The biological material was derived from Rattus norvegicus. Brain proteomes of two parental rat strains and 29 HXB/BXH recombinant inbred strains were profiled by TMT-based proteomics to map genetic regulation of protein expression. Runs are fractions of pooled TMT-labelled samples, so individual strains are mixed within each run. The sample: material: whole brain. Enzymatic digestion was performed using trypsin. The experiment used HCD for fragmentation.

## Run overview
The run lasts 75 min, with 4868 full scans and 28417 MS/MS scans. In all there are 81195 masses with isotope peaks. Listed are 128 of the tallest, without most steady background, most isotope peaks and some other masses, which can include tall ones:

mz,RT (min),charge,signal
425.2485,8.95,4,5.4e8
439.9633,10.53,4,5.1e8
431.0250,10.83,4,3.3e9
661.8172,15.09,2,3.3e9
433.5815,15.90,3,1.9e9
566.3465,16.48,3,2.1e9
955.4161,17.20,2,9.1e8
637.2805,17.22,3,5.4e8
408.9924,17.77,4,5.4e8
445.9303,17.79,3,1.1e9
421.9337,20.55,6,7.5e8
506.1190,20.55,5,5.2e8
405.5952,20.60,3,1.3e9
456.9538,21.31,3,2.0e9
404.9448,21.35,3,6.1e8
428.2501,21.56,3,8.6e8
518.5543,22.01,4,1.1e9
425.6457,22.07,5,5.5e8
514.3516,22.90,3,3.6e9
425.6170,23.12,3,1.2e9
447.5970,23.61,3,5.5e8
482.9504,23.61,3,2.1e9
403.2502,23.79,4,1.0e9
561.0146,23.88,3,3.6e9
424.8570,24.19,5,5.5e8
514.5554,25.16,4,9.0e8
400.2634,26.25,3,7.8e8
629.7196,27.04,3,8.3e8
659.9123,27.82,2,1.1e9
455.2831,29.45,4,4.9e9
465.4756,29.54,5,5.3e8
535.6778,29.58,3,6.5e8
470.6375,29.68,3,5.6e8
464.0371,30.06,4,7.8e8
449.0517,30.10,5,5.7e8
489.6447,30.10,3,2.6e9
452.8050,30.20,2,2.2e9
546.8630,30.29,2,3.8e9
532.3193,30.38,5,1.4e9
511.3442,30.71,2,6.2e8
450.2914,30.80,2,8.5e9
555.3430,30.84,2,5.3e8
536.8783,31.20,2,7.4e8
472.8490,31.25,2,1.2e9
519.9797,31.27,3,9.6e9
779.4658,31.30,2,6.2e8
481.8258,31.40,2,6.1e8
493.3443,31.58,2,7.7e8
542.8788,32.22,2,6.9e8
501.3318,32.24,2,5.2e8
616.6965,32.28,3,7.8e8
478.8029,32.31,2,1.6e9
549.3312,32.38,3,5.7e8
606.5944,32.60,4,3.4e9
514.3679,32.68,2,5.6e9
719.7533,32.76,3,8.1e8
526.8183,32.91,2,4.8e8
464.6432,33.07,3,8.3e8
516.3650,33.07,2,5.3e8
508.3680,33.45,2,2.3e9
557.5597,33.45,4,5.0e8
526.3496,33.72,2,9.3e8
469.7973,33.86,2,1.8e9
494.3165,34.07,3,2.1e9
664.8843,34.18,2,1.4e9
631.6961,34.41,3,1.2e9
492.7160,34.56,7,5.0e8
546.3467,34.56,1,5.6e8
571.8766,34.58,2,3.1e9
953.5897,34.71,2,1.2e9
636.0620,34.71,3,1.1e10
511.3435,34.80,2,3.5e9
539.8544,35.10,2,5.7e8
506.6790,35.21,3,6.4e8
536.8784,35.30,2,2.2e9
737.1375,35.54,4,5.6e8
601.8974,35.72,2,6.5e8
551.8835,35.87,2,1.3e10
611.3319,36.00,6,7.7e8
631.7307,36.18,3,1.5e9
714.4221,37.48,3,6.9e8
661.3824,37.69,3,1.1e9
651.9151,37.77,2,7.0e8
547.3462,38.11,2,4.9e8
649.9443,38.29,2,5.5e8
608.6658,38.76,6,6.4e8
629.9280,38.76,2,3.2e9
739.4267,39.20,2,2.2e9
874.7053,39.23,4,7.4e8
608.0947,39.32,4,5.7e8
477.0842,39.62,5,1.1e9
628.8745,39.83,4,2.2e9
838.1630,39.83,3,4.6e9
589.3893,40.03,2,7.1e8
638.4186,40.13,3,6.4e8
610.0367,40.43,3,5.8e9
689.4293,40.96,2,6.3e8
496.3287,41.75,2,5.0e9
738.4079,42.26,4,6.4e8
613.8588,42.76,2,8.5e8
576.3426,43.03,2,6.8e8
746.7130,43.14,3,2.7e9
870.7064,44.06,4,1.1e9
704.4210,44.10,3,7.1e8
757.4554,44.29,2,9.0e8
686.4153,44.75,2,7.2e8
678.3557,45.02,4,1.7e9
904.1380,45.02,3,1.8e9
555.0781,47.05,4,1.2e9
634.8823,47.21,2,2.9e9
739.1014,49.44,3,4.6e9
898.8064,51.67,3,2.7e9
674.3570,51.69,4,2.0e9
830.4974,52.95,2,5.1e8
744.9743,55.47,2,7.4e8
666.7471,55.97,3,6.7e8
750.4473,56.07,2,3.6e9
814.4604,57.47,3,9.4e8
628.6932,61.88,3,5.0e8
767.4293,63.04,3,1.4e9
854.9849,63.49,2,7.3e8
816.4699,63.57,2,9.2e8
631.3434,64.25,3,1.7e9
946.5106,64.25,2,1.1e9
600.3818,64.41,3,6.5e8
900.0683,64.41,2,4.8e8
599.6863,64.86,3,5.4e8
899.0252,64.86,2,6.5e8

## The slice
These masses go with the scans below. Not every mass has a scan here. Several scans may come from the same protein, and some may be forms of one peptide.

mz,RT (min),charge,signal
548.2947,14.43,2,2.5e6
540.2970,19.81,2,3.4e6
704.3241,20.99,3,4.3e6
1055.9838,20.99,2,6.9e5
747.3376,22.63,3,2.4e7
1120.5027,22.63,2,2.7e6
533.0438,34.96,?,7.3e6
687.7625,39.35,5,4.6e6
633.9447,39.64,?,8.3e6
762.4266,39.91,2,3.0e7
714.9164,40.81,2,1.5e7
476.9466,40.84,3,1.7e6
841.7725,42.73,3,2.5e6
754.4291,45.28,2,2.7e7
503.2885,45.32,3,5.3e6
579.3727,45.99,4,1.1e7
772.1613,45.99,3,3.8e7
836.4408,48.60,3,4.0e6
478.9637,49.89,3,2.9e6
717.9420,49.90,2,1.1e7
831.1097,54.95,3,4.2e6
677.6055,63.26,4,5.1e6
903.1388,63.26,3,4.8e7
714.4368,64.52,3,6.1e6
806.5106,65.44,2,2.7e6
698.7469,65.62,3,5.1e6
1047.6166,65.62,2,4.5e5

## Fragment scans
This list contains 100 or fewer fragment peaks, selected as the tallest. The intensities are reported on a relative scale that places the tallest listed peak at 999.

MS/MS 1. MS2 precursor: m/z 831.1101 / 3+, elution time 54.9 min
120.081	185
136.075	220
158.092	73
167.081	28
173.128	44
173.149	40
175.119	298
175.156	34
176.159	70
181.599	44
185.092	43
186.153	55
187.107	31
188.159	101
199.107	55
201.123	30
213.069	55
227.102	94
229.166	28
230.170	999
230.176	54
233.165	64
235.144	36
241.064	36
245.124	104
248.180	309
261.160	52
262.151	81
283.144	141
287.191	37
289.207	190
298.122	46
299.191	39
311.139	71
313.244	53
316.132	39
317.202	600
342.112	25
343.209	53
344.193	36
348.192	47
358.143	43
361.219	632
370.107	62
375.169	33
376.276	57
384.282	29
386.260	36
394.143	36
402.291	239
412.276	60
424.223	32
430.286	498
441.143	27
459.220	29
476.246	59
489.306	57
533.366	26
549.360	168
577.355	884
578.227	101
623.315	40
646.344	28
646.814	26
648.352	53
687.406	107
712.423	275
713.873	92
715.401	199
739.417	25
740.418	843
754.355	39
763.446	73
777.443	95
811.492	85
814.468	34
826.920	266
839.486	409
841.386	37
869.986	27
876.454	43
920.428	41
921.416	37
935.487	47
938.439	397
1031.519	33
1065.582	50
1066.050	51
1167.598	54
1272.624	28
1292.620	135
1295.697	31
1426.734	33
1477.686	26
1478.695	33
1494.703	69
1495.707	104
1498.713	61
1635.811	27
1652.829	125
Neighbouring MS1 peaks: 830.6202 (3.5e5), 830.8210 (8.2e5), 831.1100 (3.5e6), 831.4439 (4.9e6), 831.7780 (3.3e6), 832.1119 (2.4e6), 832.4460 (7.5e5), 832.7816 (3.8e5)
Interpreted peaks: y(1) +R 175.119 | y(2) +S 262.151 | y(3) +V 361.219 | y(4) +D 476.246 | y(5) +F 623.315 | y(6) +M 754.355 | y(7) +S 841.386 | y(8) +P 938.439 | y(9) +K[TMT6plex] 1295.697 | y(9)++ 648.352 | y(10) +M 1426.734 | y(10)++ 713.873 | y(12) +PE 1652.829 | y(12)++ 826.920 | y(13)++ +V 876.454 | y(15)++ +FY 1031.519 | b(1) +[TMT6plex]-S 317.202 | b(2) +I 430.286 | b(3) +F 577.355 | b(4) +Y 740.418 | b(5) +V 839.486 | b(7) +PE 1065.582 | b(9)++ +MK[TMT6plex] 777.443 | b(14)++ 1066.050 | y(1)-NH3 158.092 | y(2)-NH3 245.124 | y(3)-H2O 343.209 | y(3)-NH3 344.193 | y(4)-NH3 459.220 | y(8)-H2O 920.428 | y(8)-NH3 921.416 | y(12)-NH3 1635.811 | b(2)-H2O 412.276 | a(1) 289.207 | a(2) 402.291 | a(3) 549.360 | a(4) 712.423 | a(5) 811.492 | PS-H2O internal 167.081 | PS internal 185.092 | VS internal 187.107 | PE-CO internal 199.107 | PE internal 227.102 | IF-CO internal 233.165 | IF internal 261.160 | FY-CO internal 283.144 | PSM-H2O internal 298.122 | FY internal 311.139 | PSM internal 316.132 | PEM internal 358.143 | MFD internal 394.143 | IFY internal 424.223 | MK[TMT6plex] internal 489.306 | PSMFD internal 578.227 | PEMK[TMT6plex] internal 715.401 | F immonium 120.081 | Y immonium 136.075 | cleaved tag 230.170
Best match: [TMT6plex]-SIFYVPEMK[TMT6plex]PSMFDVSR
Probability correct: 99%

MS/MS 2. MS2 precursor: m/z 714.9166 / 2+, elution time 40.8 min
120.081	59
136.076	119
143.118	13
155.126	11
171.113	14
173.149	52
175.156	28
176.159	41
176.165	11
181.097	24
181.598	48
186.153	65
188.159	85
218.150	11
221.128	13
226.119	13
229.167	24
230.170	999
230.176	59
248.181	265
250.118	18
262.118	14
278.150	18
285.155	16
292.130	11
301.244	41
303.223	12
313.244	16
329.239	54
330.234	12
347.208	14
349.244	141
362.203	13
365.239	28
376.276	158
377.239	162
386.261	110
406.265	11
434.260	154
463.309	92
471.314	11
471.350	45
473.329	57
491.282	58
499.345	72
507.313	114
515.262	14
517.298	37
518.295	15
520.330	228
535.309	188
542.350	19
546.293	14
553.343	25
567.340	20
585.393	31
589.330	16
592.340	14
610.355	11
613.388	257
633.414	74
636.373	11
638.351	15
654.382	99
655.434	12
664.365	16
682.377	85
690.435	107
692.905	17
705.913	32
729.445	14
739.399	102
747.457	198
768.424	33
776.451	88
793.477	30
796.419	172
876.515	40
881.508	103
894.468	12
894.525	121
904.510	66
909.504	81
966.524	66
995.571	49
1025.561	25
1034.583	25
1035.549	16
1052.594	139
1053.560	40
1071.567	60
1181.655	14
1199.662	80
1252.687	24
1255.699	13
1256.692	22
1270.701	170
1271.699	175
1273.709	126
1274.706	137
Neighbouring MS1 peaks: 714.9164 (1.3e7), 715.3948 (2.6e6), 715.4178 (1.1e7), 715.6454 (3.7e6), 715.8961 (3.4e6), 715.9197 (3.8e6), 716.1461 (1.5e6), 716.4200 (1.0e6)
Interpreted peaks: y(1) +K[TMT6plex] 376.276 | y(2) +S 463.309 | y(3) +G 520.330 | y(4) +L 633.414 | y(5) +G 690.435 | y(6) +G 747.457 | y(7) +F 894.525 | y(8) +T 995.571 | y(9) +G 1052.594 | b(1) +[TMT6plex]-F 377.239 | b(2) +G 434.260 | b(3) +T 535.309 | b(4) +F 682.377 | b(5) +G 739.399 | b(6) +G 796.419 | b(7) +L 909.504 | b(8) +G 966.524 | b(9) +S 1053.560 | y(6)-H2O 729.445 | y(7)-H2O 876.515 | y(9)-H2O 1034.583 | b(3)-H2O 517.298 | b(4)-H2O 664.365 | b(9)-H2O 1035.549 | a(1) 349.244 | a(2) 406.265 | a(3) 507.313 | a(4) 654.382 | a(6) 768.424 | a(7) 881.508 | a(9) 1025.561 | precursor-H2O++ 705.913 | FGG internal 262.118 | GGLG internal 285.155 | F immonium 120.081 | cleaved tag 230.170
Best match: [TMT6plex]-FGTFGGLGSK[TMT6plex]
Probability correct: 99%

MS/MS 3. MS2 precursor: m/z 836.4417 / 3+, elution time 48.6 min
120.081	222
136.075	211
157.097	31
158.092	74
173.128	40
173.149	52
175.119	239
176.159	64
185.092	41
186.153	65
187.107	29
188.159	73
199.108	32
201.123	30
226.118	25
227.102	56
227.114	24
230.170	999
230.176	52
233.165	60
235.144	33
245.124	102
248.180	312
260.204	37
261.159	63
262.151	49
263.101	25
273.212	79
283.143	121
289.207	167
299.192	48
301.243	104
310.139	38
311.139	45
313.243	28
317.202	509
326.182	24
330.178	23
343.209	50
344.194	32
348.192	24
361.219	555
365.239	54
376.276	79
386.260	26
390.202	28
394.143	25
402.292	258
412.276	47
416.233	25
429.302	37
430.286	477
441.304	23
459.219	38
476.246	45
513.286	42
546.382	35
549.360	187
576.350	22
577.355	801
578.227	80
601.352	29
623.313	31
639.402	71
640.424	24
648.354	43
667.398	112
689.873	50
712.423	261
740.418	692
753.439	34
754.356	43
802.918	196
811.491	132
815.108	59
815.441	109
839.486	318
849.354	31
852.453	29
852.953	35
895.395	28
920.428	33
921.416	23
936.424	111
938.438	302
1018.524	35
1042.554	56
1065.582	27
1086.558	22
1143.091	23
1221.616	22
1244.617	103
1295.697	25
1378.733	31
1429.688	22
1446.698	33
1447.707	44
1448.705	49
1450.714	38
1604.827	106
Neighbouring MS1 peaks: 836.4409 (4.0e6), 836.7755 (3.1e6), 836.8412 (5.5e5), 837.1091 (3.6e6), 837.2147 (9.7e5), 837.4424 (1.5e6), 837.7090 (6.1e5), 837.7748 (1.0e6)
Against scan 1, the neutral mass is about 15.99 Da heavier. The peaks in common include that scan's y(2), y(3), y(4), y(5), y(6), y(8), y(9) and y(9)++.
Interpreted peaks: y(1) +R 175.119 | y(2) +S 262.151 | y(3) +V 361.219 | y(4) +D 476.246 | y(5) +F 623.313 | y(6) +M 754.356 | y(8) +PS 938.438 | y(9) +K[TMT6plex] 1295.697 | y(9)++ 648.354 | b(1) +[TMT6plex]-S 317.202 | b(2) +I 430.286 | b(3) +F 577.355 | b(4) +Y 740.418 | b(5) +V 839.486 | b(7) +PE 1065.582 | y(1)-NH3 158.092 | y(2)-NH3 245.124 | y(3)-H2O 343.209 | y(3)-NH3 344.194 | y(4)-NH3 459.219 | y(8)-H2O 920.428 | y(8)-NH3 921.416 | y(10)-CH4SO 1378.733 | y(12)-CH4SO 1604.827 | b(2)-H2O 412.276 | a(1) 289.207 | a(2) 402.292 | a(3) 549.360 | a(4) 712.423 | a(5) 811.491 | precursor-CH4SO+++ 815.108 | PS-CO internal 157.097 | PS internal 185.092 | VS internal 187.107 | PE-CO internal 199.108 | PE internal 227.102 | IF-CO internal 233.165 | IF internal 261.159 | FD internal 263.101 | FY-CO internal 283.143 | FY internal 311.139 | MFD internal 394.143 | PSMFD internal 578.227 | F immonium 120.081 | Y immonium 136.075 | cleaved tag 230.170 | precursor-CH4SO+++ isotope 815.441
Best match: [TMT6plex]-SIFYVPEM[Oxidation]K[TMT6plex]PSMFDVSR
Probability correct: 99%

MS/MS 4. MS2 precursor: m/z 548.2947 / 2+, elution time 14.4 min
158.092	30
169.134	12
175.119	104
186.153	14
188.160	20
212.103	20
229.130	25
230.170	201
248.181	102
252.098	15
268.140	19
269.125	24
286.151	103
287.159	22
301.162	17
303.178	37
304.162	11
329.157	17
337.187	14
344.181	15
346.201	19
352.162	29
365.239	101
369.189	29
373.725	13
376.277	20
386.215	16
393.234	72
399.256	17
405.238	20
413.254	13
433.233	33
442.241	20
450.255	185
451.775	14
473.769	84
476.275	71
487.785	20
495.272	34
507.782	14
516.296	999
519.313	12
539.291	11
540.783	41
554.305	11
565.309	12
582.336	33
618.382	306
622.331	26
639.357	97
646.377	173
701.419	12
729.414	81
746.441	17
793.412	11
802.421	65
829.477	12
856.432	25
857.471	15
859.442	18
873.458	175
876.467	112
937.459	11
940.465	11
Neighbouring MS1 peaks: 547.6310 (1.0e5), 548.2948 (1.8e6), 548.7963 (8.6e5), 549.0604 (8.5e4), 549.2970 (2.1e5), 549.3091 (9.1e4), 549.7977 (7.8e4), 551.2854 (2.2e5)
Interpreted peaks: y(1) +R 175.119 | y(2) +Q 303.178 | b(1) +[TMT6plex]-Y 393.234 | b(2) +G 450.255 | b(4) +PV 646.377 | b(5) +M[Oxidation] 793.412 | y(1)-NH3 158.092 | y(2)-NH3 286.151 | y(3)-CH4SO 386.215 | y(5)-CH4SO 582.336 | y(6)-CH4SO 639.357 | b(5)-CH4SO 729.414 | b(6)-CH4SO 857.471 | a(1) 365.239 | a(3) 519.313 | a(4) 618.382 | precursor-CH4SO++ 516.296 | precursor-H2O++ 539.291 | cleaved tag 230.170
Best match: [TMT6plex]-YGPVM[Oxidation]QR
Probability correct: 98%

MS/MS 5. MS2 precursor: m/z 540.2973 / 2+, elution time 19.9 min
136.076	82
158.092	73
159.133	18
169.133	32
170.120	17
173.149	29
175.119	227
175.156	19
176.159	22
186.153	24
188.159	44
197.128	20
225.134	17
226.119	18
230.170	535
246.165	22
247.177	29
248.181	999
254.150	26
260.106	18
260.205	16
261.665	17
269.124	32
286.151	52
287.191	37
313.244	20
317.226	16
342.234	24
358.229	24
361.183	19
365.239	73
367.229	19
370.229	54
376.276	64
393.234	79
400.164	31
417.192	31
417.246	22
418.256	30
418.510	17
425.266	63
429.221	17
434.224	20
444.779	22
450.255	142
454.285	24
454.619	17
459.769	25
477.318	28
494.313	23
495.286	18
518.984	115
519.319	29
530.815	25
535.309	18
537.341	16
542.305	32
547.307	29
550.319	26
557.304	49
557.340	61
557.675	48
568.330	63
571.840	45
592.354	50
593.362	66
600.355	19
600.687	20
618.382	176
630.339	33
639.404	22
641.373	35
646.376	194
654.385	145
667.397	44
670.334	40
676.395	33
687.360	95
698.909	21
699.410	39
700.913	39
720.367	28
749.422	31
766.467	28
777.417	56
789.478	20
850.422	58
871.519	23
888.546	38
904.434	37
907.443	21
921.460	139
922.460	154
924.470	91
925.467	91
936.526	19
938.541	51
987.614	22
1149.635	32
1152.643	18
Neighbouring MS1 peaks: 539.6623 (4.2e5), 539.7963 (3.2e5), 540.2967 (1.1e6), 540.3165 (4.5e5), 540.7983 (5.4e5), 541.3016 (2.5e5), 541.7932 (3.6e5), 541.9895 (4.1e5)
Against scan 4, the neutral mass is about 15.99 Da lighter. Shared peaks include scan 4's b(1), b(2), b(4) and y(1). Moved by the same mass: scan 4's b(5) to 777.417.
Interpreted peaks: y(1) +R 175.119 | y(5) 630.339 | y(6) +G 687.360 | b(1) +[TMT6plex]-Y 393.234 | b(2) +G 450.255 | b(3) +P 547.307 | b(4) +V 646.376 | b(5) +M 777.417 | y(1)-NH3 158.092 | y(2)-NH3 286.151 | y(3)-NH3 417.192 | y(6)-NH3 670.334 | a(1) 365.239 | a(4) 618.382 | a(5) 749.422 | GPV internal 254.150 | Y immonium 136.076 | cleaved tag 230.170
Best match: [TMT6plex]-YGPVMQR
Probability correct: 99%

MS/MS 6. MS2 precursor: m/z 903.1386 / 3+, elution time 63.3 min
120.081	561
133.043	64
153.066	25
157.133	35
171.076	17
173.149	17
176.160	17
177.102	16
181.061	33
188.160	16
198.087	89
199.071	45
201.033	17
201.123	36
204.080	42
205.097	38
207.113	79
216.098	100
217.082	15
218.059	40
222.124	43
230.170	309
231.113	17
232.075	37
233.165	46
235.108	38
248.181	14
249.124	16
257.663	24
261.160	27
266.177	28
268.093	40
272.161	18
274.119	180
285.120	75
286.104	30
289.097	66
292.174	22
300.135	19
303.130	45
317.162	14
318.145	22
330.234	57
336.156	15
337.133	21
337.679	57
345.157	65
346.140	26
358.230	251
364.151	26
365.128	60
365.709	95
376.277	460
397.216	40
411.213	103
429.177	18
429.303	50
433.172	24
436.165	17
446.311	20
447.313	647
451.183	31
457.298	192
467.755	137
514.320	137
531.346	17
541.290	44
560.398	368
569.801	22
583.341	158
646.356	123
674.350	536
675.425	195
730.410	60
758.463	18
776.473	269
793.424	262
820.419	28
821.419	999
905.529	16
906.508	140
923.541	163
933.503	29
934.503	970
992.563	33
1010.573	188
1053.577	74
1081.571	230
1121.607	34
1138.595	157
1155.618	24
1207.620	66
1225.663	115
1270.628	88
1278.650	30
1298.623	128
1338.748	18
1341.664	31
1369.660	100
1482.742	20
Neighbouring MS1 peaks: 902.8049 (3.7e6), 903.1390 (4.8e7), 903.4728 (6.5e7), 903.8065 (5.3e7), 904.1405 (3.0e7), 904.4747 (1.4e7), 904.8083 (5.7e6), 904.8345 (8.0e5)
Interpreted peaks: y(1) +K[TMT6plex] 376.277 | y(2) +A 447.313 | y(3) +I 560.398 | y(4) +D 675.425 | y(5) +T 776.473 | y(6) +F 923.541 | y(7) +S 1010.573 | y(9) +SQ 1225.663 | y(10) +I 1338.748 | b(1) +[TMT6plex]-Q 358.230 | b(2) +V 457.298 | b(3) +G 514.320 | b(4) +C[Carbamidomethyl] 674.350 | b(5) +F 821.419 | b(6) +L 934.503 | b(7) +F 1081.571 | b(8) +G 1138.595 | b(9) +C[Carbamidomethyl] 1298.623 | b(10) +A 1369.660 | b(11) +I 1482.742 | y(5)-H2O 758.463 | y(6)-H2O 905.529 | y(6)-NH3 906.508 | y(7)-H2O 992.563 | y(8)-NH3 1121.607 | a(1) 330.234 | a(2) 429.303 | a(4) 646.356 | a(5) 793.424 | a(7) 1053.577 | a(9) 1270.628 | a(10) 1341.664 | FG-CO internal 177.102 | SQ-H2O internal 198.087 | TD-H2O internal 199.071 | IS internal 201.123 | C[Carbamidomethyl]A-CO internal 204.080 | FG internal 205.097 | SF-CO internal 207.113 | SQ internal 216.098 | TD internal 217.082 | GC[Carbamidomethyl] internal 218.059 | FT-H2O internal 231.113 | C[Carbamidomethyl]A internal 232.075 | FL-CO internal 233.165 | SF internal 235.108 | FT internal 249.124 | FL internal 261.160 | AIS internal 272.161 | SQS-H2O internal 285.120 | GC[Carbamidomethyl]A internal 289.097 | SQS internal 303.130 | SFT-H2O internal 318.145 | SFT internal 336.156 | C[Carbamidomethyl]AI internal 345.157 | FTD-H2O internal 346.140 | FTD internal 364.151 | GC[Carbamidomethyl]F internal 365.128 | FGC[Carbamidomethyl]A internal 436.165 | SFTD internal 451.183 | F immonium 120.081 | C(cam) immonium 133.043 | cleaved tag 230.170
Best match: [TMT6plex]-QVGC[Carbamidomethyl]FLFGC[Carbamidomethyl]AISQSFTDIAK[TMT6plex]
Probability correct: 99%

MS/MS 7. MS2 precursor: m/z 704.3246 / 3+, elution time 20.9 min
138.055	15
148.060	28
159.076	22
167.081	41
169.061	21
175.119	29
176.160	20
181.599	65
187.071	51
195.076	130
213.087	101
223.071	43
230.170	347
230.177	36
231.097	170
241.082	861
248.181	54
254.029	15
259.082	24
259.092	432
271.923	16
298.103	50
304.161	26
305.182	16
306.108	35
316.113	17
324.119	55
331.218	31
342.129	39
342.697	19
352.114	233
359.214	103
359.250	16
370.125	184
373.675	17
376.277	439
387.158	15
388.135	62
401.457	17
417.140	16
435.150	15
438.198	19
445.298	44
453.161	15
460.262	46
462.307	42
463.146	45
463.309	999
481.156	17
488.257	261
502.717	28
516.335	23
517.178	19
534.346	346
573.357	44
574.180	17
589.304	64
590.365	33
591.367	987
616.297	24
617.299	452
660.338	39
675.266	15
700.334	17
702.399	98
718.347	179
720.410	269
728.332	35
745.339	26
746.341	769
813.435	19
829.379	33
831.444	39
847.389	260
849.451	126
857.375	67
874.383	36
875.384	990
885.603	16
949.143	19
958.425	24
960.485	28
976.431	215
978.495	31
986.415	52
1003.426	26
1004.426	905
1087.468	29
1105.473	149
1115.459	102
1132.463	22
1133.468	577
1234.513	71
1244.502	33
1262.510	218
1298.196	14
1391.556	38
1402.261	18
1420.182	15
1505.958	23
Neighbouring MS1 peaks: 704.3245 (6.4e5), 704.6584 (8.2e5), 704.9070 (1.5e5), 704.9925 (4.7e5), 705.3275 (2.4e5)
Interpreted peaks: y(1) +K[TMT6plex] 376.277 | y(2) +S 463.309 | y(3) +A 534.346 | y(4) +G 591.367 | y(5) +E 720.410 | y(6) +E 849.451 | y(7) +E 978.495 | b(1) +[TMT6plex]-E 359.214 | b(2) +E 488.257 | b(3) +E 617.299 | b(4) +E 746.341 | b(5) +E 875.384 | b(6) +E 1004.426 | b(7) +E 1133.468 | b(8) +E 1262.510 | b(9) +E 1391.556 | y(1)-NH3 359.250 | y(2)-H2O 445.298 | y(3)-H2O 516.335 | y(4)-H2O 573.357 | y(5)-H2O 702.399 | y(6)-H2O 831.444 | y(7)-H2O 960.485 | b(4)-H2O 728.332 | b(5)-H2O 857.375 | b(6)-H2O 986.415 | b(7)-H2O 1115.459 | b(8)-H2O 1244.502 | a(1) 331.218 | a(2) 460.262 | a(3) 589.304 | a(4) 718.347 | a(5) 847.389 | a(6) 976.431 | a(7) 1105.473 | a(8) 1234.513 | AS internal 159.076 | EG-H2O internal 169.061 | EG internal 187.071 | EE-CO internal 231.097 | EE-H2O internal 241.082 | EE internal 259.092 | EEG-H2O internal 298.103 | EEG internal 316.113 | EEE-H2O internal 370.125 | EEE internal 388.135 | EEEE internal 517.178 | cleaved tag 230.170
Best match: [TMT6plex]-EEEEEEEEEEGASK[TMT6plex]
Probability correct: 99%

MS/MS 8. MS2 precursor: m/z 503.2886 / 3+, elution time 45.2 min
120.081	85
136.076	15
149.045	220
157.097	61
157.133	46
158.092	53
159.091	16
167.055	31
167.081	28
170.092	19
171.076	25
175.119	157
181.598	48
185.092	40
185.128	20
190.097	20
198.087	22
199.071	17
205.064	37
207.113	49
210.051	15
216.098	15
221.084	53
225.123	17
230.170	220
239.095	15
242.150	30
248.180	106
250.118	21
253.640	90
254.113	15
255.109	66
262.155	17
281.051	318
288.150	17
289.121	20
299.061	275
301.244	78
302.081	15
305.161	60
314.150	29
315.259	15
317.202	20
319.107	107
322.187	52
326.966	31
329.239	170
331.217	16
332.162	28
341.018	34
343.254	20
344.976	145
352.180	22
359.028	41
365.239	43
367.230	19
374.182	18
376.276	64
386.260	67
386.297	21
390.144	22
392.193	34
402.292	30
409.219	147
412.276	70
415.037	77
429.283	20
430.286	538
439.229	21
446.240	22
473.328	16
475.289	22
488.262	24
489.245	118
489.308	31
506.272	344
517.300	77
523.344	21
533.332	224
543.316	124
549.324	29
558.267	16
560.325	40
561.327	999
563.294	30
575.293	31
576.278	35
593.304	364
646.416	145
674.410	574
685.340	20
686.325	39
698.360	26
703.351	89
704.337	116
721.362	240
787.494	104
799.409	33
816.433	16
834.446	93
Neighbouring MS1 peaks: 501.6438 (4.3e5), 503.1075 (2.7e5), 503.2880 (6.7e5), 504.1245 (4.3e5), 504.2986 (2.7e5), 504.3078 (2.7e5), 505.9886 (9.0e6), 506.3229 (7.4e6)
Interpreted peaks: y(1) +R 175.119 | y(2) +F 322.187 | y(3) +S 409.219 | y(4) +P 506.272 | y(4)++ 253.640 | y(5) +S 593.304 | y(6) +Q 721.362 | y(7) +L 834.446 | b(1) +[TMT6plex]-V 329.239 | b(2) +T 430.286 | b(3) +M 561.327 | b(4) +I 674.410 | b(5) +L 787.494 | y(1)-NH3 158.092 | y(2)-NH3 305.161 | y(3)-NH3 392.193 | y(4)-H2O 488.262 | y(4)-NH3 489.245 | y(5)-H2O 575.293 | y(5)-NH3 576.278 | y(5)-H2O++ 288.150 | y(6)-H2O 703.351 | y(6)-NH3 704.337 | y(6)-H2O++ 352.180 | y(7)-H2O 816.433 | b(2)-H2O 412.276 | b(3)-H2O 543.316 | a(1) 301.244 | a(2) 402.292 | a(3) 533.332 | a(4) 646.416 | SP-CO internal 157.097 | SP-H2O internal 167.081 | SP internal 185.092 | QS-H2O internal 198.087 | QS internal 216.098 | LQ internal 242.150 | PSF-H2O internal 314.150 | PSF internal 332.162 | F immonium 120.081 | cleaved tag 230.170
Best match: [TMT6plex]-VTMILQSPSFR
Probability correct: 99%

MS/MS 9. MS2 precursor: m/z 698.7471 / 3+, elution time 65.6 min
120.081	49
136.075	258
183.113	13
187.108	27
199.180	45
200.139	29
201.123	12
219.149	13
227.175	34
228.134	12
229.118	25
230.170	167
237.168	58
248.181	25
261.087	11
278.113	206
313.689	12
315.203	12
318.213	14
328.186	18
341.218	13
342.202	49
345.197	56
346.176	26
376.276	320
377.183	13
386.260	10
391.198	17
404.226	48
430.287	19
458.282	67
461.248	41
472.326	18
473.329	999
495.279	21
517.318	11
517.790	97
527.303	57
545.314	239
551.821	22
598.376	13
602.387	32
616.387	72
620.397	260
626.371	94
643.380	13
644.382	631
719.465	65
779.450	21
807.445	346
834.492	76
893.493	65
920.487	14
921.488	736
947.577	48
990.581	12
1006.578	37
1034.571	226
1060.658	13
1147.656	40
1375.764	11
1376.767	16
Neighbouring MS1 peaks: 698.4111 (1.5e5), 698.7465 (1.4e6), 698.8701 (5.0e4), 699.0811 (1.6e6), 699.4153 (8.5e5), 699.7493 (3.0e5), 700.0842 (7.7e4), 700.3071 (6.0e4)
Interpreted peaks: y(1) +K[TMT6plex] 376.276 | y(2) +P 473.329 | y(2)++ 237.168 | y(3) +F 620.397 | y(4) +V 719.465 | y(5) +D 834.492 | y(6) +L 947.577 | y(7) +L 1060.658 | b(1) +[TMT6plex]-D 345.197 | b(2) +L 458.282 | b(3) +S 545.314 | b(4) +V 644.382 | b(5) +Y 807.445 | b(6) +N 921.488 | b(7) +L 1034.571 | b(8) +L 1147.656 | b(10) +LD 1375.764 | y(3)-H2O 602.387 | b(3)-H2O 527.303 | b(4)-H2O 626.371 | a(2) 430.287 | a(3) 517.318 | a(4) 616.387 | a(5) 779.450 | a(6) 893.493 | a(7) 1006.578 | LS-H2O internal 183.113 | SV internal 187.108 | LL-CO internal 199.180 | NL-CO internal 200.139 | LS internal 201.123 | LL internal 227.175 | NL internal 228.134 | LD internal 229.118 | YN internal 278.113 | LDV internal 328.186 | NLL internal 341.218 | LLD internal 342.202 | VYN internal 377.183 | YNL internal 391.198 | F immonium 120.081 | Y immonium 136.075 | cleaved tag 230.170 | b(10) isotope 1376.767
Best match: [TMT6plex]-DLSVYNLLLDVFPK[TMT6plex]
Probability correct: 99%

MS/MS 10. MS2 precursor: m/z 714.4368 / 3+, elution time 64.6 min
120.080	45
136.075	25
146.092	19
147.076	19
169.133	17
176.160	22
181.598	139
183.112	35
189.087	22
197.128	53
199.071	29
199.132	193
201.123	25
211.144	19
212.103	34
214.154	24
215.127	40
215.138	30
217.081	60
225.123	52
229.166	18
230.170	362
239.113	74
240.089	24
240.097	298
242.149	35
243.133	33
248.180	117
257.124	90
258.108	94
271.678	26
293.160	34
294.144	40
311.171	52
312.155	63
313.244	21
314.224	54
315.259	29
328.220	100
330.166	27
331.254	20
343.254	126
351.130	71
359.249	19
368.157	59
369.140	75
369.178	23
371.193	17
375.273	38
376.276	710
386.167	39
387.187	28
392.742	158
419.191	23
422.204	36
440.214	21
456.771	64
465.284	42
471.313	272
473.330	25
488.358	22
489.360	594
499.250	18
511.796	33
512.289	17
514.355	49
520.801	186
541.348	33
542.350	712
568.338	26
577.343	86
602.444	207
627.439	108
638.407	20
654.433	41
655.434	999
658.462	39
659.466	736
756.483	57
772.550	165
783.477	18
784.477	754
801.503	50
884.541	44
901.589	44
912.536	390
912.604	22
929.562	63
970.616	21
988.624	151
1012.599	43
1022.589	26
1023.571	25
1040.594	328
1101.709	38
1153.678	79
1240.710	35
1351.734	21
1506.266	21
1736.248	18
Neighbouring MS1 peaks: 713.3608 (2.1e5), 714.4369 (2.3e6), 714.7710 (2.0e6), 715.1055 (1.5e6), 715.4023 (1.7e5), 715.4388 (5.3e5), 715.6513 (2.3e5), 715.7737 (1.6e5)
Interpreted peaks: y(1) +K[TMT6plex] 376.276 | y(2) +L 489.360 | y(3) +L 602.444 | y(4) +G 659.466 | y(5) +L 772.550 | y(6) +E 901.589 | y(7) +S 988.624 | y(8) +L 1101.709 | b(1) +[TMT6plex]-L 343.254 | b(2) +Q 471.313 | b(3) +A 542.350 | b(4) +I 655.434 | b(5) +E 784.477 | b(6) +Q 912.536 | b(7) +Q 1040.594 | b(8) +L 1153.678 | b(9) +S 1240.710 | y(1)-NH3 359.249 | y(7)-H2O 970.616 | b(4)-NH3 638.407 | b(7)-H2O 1022.589 | b(7)-NH3 1023.571 | b(10)-H2O 1351.734 | a(1) 315.259 | a(3) 514.355 | a(4) 627.439 | a(5) 756.483 | a(6) 884.541 | a(7) 1012.599 | LS-H2O internal 183.112 | SE-CO internal 189.087 | SE-H2O internal 199.071 | LS internal 201.123 | QL-CO internal 214.154 | IE-CO internal 215.138 | SE internal 217.081 | IE-H2O internal 225.123 | EQ-H2O internal 240.097 | QL internal 242.149 | IE internal 243.133 | QQ internal 257.124 | EQ internal 258.108 | LSE-H2O internal 312.155 | LSE internal 330.166 | EQQ-H2O internal 368.157 | IEQ internal 371.193 | EQQ internal 386.167 | SELG internal 387.187 | IEQQ internal 499.250 | cleaved tag 230.170
Best match: [TMT6plex]-LQAIEQQLSELGLLK[TMT6plex]
Probability correct: 99%

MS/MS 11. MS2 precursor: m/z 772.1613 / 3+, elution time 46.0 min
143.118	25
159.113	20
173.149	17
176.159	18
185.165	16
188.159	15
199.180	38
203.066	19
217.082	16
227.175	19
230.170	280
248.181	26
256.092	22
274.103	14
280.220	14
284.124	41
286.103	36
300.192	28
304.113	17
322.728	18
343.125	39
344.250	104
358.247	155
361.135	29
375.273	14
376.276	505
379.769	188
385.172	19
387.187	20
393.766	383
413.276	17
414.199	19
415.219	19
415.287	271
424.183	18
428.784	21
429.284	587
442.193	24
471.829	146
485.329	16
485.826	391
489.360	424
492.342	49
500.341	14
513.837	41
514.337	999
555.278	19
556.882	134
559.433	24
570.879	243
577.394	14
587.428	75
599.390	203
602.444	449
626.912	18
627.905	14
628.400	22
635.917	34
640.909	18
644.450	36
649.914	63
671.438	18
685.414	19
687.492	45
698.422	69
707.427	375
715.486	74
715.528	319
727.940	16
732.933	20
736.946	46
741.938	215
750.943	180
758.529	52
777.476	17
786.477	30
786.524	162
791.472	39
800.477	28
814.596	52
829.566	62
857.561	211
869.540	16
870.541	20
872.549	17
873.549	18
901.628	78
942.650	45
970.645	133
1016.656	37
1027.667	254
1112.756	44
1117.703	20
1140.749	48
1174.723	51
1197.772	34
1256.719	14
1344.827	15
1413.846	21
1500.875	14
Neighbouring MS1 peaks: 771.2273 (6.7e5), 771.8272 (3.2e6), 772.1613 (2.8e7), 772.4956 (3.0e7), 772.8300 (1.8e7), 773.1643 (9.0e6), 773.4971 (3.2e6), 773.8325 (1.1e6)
Interpreted peaks: y(1) +K[TMT6plex] 376.276 | y(2) +I 489.360 | y(3) +L 602.444 | y(4) +I 715.528 | y(5) +V 814.596 | y(6) +S 901.628 | y(7) +D 1016.656 | y(8) +T 1117.703 | y(9) +G 1174.723 | y(11) +GI 1344.827 | b(1) +[TMT6plex]-K[TMT6plex] 587.428 | b(2) +G 644.450 | b(2)++ 322.728 | b(3) +A 715.486 | b(3)++ 358.247 | b(4) +A 786.524 | b(4)++ 393.766 | b(5) +A 857.561 | b(5)++ 429.284 | b(6) +L 970.645 | b(6)++ 485.826 | b(7) +G 1027.667 | b(7)++ 514.337 | b(8) +I 1140.749 | b(8)++ 570.879 | b(9) +G 1197.772 | b(9)++ 599.390 | b(10)++ +T 649.914 | b(11) +D 1413.846 | b(11)++ 707.427 | b(12) +S 1500.875 | b(12)++ 750.943 | b(13)++ +V 800.477 | b(10)-H2O++ 640.909 | b(11)-H2O++ 698.422 | b(12)-H2O++ 741.938 | b(13)-H2O++ 791.472 | a(1) 559.433 | a(3) 687.492 | a(4) 758.529 | a(5) 829.566 | a(6) 942.650 | a(8) 1112.756 | IL-CO internal 199.180 | DS internal 203.066 | TD internal 217.082 | IL internal 227.175 | GTD-H2O internal 256.092 | GTD internal 274.103 | TDS-H2O internal 286.103 | SVI internal 300.192 | TDS internal 304.113 | GTDS internal 361.135 | IGTD internal 387.187 | SVIL internal 413.276 | DSVI internal 415.219 | cleaved tag 230.170
Best match: [TMT6plex]-K[TMT6plex]GAAALGIGTDSVILIK[TMT6plex]
Probability correct: 99%

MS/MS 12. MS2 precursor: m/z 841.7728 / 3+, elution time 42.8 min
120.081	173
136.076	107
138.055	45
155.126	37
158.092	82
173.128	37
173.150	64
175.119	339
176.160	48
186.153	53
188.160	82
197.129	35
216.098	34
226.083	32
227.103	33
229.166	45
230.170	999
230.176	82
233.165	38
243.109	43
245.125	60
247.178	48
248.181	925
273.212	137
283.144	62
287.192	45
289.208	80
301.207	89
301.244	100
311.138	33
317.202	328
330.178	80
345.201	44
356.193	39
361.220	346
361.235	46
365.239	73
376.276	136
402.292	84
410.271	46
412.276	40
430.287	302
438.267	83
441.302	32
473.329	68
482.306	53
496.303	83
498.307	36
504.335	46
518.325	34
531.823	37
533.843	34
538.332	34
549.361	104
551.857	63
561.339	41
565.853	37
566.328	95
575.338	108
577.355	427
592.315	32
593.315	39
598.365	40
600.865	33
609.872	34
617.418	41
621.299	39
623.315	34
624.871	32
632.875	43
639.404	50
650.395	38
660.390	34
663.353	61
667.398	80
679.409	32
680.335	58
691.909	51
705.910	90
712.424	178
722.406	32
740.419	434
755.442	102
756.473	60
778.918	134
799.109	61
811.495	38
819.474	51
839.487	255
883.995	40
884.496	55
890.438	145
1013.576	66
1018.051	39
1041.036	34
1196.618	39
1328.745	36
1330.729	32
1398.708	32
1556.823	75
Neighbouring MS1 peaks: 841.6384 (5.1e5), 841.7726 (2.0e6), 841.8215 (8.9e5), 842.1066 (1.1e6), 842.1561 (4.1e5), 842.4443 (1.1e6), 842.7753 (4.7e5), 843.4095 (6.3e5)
Compared with scan 3, this peptide measures about 15.99 Da heavier. Shared peaks include scan 3's b(1), b(2), b(3), b(4), b(5), y(1), y(3) and y(5).
Interpreted peaks: y(1) +R 175.119 | y(3) +VS 361.220 | y(5) +FD 623.315 | b(1) +[TMT6plex]-S 317.202 | b(2) +I 430.287 | b(3) +F 577.355 | b(4) +Y 740.419 | b(5) +V 839.487 | y(1)-NH3 158.092 | y(2)-NH3 245.125 | y(8)-CH4SO 890.438 | b(2)-H2O 412.276 | b(4)-H2O 722.406 | a(1) 289.208 | a(2) 402.292 | a(3) 549.361 | a(4) 712.424 | a(5) 811.495 | F immonium 120.081 | Y immonium 136.076 | cleaved tag 230.170
Best match: [TMT6plex]-SIFYVPEM[Oxidation]K[TMT6plex]PSM[Oxidation]FDVSR
Probability correct: 99%

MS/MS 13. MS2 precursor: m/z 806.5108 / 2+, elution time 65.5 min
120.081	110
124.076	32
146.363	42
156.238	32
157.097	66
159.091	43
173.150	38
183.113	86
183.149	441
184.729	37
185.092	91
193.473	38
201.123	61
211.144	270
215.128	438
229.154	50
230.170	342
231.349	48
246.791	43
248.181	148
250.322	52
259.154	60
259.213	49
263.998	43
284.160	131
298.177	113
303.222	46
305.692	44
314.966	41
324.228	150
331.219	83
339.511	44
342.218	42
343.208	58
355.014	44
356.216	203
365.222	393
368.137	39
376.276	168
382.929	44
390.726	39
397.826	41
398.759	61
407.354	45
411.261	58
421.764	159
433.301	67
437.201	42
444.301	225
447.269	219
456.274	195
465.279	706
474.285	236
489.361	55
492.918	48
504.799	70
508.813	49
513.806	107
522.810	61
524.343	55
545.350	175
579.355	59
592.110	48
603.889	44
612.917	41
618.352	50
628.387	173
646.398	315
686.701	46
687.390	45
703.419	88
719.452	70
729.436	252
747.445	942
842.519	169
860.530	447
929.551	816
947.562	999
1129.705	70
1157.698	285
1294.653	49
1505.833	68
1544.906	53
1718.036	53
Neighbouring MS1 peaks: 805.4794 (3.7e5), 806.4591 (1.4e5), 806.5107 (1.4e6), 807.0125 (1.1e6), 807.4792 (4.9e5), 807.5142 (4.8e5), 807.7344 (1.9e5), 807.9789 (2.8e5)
Interpreted peaks: y(2) +IP 229.154 | b(1) +[TMT6plex]-T 331.219 | b(2) +I 444.301 | b(3) +T 545.350 | b(4) +T 646.398 | b(5) +T 747.445 | b(6) +I 860.530 | b(7) +S 947.562 | b(9) +PL 1157.698 | y(2)-H2O 211.144 | y(3)-H2O 324.228 | b(4)-H2O 628.387 | b(5)-H2O 729.436 | b(6)-H2O 842.519 | b(7)-H2O 929.551 | a(1) 303.222 | a(5) 719.452 | a(9) 1129.705 | SP-CO internal 157.097 | IS-H2O internal 183.113 | SP internal 185.092 | IS internal 201.123 | ISP internal 298.177 | ISPL internal 411.261 | cleaved tag 230.170
Best match: [TMT6plex]-TITTTISPLLLIP
Probability correct: 99%

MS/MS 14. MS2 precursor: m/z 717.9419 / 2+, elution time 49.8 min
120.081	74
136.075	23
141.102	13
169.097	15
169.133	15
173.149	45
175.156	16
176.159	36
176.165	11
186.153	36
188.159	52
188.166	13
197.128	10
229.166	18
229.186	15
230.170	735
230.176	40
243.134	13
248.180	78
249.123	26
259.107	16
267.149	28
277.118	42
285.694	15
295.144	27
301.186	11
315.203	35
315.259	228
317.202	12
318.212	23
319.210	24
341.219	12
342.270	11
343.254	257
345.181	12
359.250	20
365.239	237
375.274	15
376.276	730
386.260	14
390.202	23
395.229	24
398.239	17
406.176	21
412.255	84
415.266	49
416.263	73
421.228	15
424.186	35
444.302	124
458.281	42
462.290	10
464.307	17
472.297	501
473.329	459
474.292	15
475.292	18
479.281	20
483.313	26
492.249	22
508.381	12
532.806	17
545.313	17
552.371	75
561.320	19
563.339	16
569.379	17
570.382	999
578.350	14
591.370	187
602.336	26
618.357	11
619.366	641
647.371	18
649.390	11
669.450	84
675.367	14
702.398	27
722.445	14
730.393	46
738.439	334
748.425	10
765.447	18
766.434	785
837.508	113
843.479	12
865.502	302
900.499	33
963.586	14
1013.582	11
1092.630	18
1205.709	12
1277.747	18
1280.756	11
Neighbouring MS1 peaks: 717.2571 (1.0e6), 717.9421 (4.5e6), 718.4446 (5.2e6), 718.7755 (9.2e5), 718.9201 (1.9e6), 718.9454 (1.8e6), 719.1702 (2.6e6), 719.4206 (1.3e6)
Interpreted peaks: y(1) +K[TMT6plex] 376.276 | y(2) +P 473.329 | y(3) +P 570.382 | y(4) +V 669.450 | y(6) +FF 963.586 | y(7) +E 1092.630 | b(1) +[TMT6plex]-L 343.254 | b(2) +E 472.297 | b(3) +F 619.366 | b(4) +F 766.434 | b(5) +V 865.502 | y(1)-NH3 359.250 | y(3)-H2O 552.371 | b(4)-H2O 748.425 | a(1) 315.259 | a(2) 444.302 | a(3) 591.370 | a(4) 738.439 | a(5) 837.508 | VP-CO internal 169.133 | VP internal 197.128 | EF-CO internal 249.123 | EF-H2O internal 259.107 | FF-CO internal 267.149 | EF internal 277.118 | FF internal 295.144 | EFF-H2O internal 406.176 | EFF internal 424.186 | F immonium 120.081 | cleaved tag 230.170
Best match: [TMT6plex]-LEFFVPPK[TMT6plex]
Probability correct: 99%

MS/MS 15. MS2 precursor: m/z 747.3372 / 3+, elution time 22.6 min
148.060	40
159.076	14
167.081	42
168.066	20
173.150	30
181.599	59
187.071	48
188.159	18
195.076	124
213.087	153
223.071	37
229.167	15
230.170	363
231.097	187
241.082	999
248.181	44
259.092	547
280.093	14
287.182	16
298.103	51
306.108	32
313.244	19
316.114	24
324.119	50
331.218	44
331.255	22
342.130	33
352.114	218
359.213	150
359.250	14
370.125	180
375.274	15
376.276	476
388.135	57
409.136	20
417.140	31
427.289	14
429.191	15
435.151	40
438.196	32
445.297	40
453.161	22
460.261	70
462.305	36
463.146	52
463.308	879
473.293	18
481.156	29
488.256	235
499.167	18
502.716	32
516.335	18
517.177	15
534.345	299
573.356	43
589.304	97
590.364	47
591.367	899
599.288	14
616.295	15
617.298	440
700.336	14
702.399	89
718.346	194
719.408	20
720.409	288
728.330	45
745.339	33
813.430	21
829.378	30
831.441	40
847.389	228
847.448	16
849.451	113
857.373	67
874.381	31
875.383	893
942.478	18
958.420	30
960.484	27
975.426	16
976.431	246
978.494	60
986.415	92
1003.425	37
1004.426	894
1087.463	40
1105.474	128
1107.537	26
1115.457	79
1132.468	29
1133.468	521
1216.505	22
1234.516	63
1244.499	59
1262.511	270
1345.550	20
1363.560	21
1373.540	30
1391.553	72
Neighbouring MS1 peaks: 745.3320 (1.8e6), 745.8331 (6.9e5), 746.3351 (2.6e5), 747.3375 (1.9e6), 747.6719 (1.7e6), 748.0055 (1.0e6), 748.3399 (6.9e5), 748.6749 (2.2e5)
Against scan 7, this peptide measures about 129.04 Da heavier. The peaks in common include that scan's b(9), y(1), y(2), y(3), y(4), y(5), y(6) and y(7).
Interpreted peaks: y(1) +K[TMT6plex] 376.276 | y(2) +S 463.308 | y(3) +A 534.345 | y(4) +G 591.367 | y(5) +E 720.409 | y(6) +E 849.451 | y(7) +E 978.494 | y(8) +E 1107.537 | b(1) +[TMT6plex]-E 359.213 | b(2) +E 488.256 | b(3) +E 617.298 | b(5) +EE 875.383 | b(6) +E 1004.426 | b(7) +E 1133.468 | b(8) +E 1262.511 | b(9) +E 1391.553 | y(1)-NH3 359.250 | y(2)-H2O 445.297 | y(3)-H2O 516.335 | y(4)-H2O 573.356 | y(4)-H2O++ 287.182 | y(5)-H2O 702.399 | y(6)-H2O 831.441 | y(7)-H2O 960.484 | b(3)-H2O 599.288 | b(4)-H2O 728.330 | b(5)-H2O 857.373 | b(6)-H2O 986.415 | b(7)-H2O 1115.457 | b(8)-H2O 1244.499 | b(9)-H2O 1373.540 | a(1) 331.218 | a(2) 460.261 | a(3) 589.304 | a(5) 847.389 | a(6) 976.431 | a(7) 1105.474 | a(8) 1234.516 | a(9) 1363.560 | AS internal 159.076 | EG internal 187.071 | EE-CO internal 231.097 | EE-H2O internal 241.082 | EE internal 259.092 | EEG-H2O internal 298.103 | EEG internal 316.114 | EEE-H2O internal 370.125 | EEE internal 388.135 | EEEE internal 517.177 | cleaved tag 230.170
Best match: [TMT6plex]-EEEEEEEEEEEGASK[TMT6plex]
Probability correct: 99%

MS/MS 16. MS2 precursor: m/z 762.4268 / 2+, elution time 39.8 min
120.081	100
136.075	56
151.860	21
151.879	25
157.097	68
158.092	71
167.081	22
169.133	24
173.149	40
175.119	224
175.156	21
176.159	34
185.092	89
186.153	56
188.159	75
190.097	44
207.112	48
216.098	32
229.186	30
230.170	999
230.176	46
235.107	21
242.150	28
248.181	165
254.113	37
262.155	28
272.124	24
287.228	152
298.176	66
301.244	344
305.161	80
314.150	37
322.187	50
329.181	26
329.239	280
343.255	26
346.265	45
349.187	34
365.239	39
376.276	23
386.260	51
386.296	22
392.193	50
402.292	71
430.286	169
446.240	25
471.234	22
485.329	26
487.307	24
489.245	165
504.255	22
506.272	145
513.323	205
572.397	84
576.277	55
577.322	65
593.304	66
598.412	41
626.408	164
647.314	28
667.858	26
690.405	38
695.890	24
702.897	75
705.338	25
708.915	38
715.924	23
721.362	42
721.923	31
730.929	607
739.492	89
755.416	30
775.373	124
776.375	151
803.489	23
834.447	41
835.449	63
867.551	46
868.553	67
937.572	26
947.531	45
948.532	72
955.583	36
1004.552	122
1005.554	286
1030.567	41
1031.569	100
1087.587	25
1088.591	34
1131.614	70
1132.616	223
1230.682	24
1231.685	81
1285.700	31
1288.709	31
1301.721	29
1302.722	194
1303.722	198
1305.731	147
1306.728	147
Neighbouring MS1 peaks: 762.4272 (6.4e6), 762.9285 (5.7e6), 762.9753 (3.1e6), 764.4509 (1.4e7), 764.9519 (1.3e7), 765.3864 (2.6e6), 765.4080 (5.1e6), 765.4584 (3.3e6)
Relative to scan 8, the neutral mass is about 16.00 Da heavier. The peaks in common include that scan's b(1), b(2), y(1), y(2), y(4), y(5), y(6) and y(7). Moved by the same mass: scan 8's b(3) to 577.322, b(4) to 690.405, b(5) to 803.489.
Interpreted peaks: y(1) +R 175.119 | y(2) +F 322.187 | y(4) +PS 506.272 | y(5) +S 593.304 | y(6) +Q 721.362 | y(7) +L 834.447 | y(8) +I 947.531 | b(1) +[TMT6plex]-V 329.239 | b(2) +T 430.286 | b(3) +M[Oxidation] 577.322 | b(4) +I 690.405 | b(5) +L 803.489 | y(1)-NH3 158.092 | y(2)-NH3 305.161 | y(3)-NH3 392.193 | y(4)-NH3 489.245 | y(5)-NH3 576.277 | y(9)-CH4SO 1030.567 | y(10)-CH4SO 1131.614 | b(3)-CH4SO 513.323 | b(4)-CH4SO 626.408 | b(5)-CH4SO 739.492 | b(6)-CH4SO 867.551 | a(1) 301.244 | a(2) 402.292 | SPS-H2O internal 254.113 | SPS internal 272.124 | LQS internal 329.181 | F immonium 120.081 | cleaved tag 230.170
Best match: [TMT6plex]-VTM[Oxidation]ILQSPSFR
Probability correct: 99%

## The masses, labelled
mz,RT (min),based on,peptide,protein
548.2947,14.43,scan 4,[TMT6plex]-YGPVM[Oxidation]QR,Nckap1
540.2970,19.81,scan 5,[TMT6plex]-YGPVMQR,Nckap1
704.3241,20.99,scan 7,[TMT6plex]-EEEEEEEEEEGASK[TMT6plex],Ina
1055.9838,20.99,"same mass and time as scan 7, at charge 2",[TMT6plex]-EEEEEEEEEEGASK[TMT6plex],Ina
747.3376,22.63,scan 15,[TMT6plex]-EEEEEEEEEEEGASK[TMT6plex],a variant or close relative of Ina
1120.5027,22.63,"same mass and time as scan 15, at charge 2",[TMT6plex]-EEEEEEEEEEEGASK[TMT6plex],a variant or close relative of Ina
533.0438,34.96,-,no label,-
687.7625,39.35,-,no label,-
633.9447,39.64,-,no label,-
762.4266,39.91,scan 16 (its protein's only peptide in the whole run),[TMT6plex]-VTM[Oxidation]ILQSPSFR,Add2 (rests on one peptide)
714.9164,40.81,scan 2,[TMT6plex]-FGTFGGLGSK[TMT6plex],Ahnak
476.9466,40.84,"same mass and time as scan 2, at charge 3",[TMT6plex]-FGTFGGLGSK[TMT6plex],Ahnak
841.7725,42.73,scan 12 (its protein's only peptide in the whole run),[TMT6plex]-SIFYVPEM[Oxidation]K[TMT6plex]PSM[Oxidation]FDVSR,Trap1 (rests on one peptide)
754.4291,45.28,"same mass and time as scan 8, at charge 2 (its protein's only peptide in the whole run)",[TMT6plex]-VTMILQSPSFR,Add2 (rests on one peptide)
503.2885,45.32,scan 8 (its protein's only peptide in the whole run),[TMT6plex]-VTMILQSPSFR,Add2 (rests on one peptide)
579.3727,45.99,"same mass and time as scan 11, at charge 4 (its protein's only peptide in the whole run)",[TMT6plex]-K[TMT6plex]GAAALGIGTDSVILIK[TMT6plex],Gad2 (rests on one peptide)
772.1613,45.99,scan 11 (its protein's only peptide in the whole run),[TMT6plex]-K[TMT6plex]GAAALGIGTDSVILIK[TMT6plex],Gad2 (rests on one peptide)
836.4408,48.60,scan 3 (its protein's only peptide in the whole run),[TMT6plex]-SIFYVPEM[Oxidation]K[TMT6plex]PSMFDVSR,Trap1 (rests on one peptide)
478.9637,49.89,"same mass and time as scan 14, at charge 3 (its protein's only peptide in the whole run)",[TMT6plex]-LEFFVPPK[TMT6plex],Sh2b1 (or a close relative) (rests on one peptide)
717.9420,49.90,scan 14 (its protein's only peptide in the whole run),[TMT6plex]-LEFFVPPK[TMT6plex],Sh2b1 (or a close relative) (rests on one peptide)
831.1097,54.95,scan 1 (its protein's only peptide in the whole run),[TMT6plex]-SIFYVPEMK[TMT6plex]PSMFDVSR,Trap1 (rests on one peptide)
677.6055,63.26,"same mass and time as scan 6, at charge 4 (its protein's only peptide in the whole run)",[TMT6plex]-QVGC[Carbamidomethyl]FLFGC[Carbamidomethyl]AISQSFTDIAK[TMT6plex],Plpp3 (rests on one peptide)
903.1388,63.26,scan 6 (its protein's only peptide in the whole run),[TMT6plex]-QVGC[Carbamidomethyl]FLFGC[Carbamidomethyl]AISQSFTDIAK[TMT6plex],Plpp3 (rests on one peptide)
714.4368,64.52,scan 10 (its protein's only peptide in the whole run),[TMT6plex]-LQAIEQQLSELGLLK[TMT6plex],Qpct (rests on one peptide)
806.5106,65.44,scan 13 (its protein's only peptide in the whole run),[TMT6plex]-TITTTISPLLLIP,Alox5ap (rests on one peptide)
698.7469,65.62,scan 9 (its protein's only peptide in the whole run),[TMT6plex]-DLSVYNLLLDVFPK[TMT6plex],Ecsit (rests on one peptide)
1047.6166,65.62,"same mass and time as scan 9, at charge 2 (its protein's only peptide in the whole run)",[TMT6plex]-DLSVYNLLLDVFPK[TMT6plex],Ecsit (rests on one peptide)

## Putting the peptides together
- Scans 7 and 15: 2 peptides of Alpha-internexin (Ina, P23565) or of its close relatives.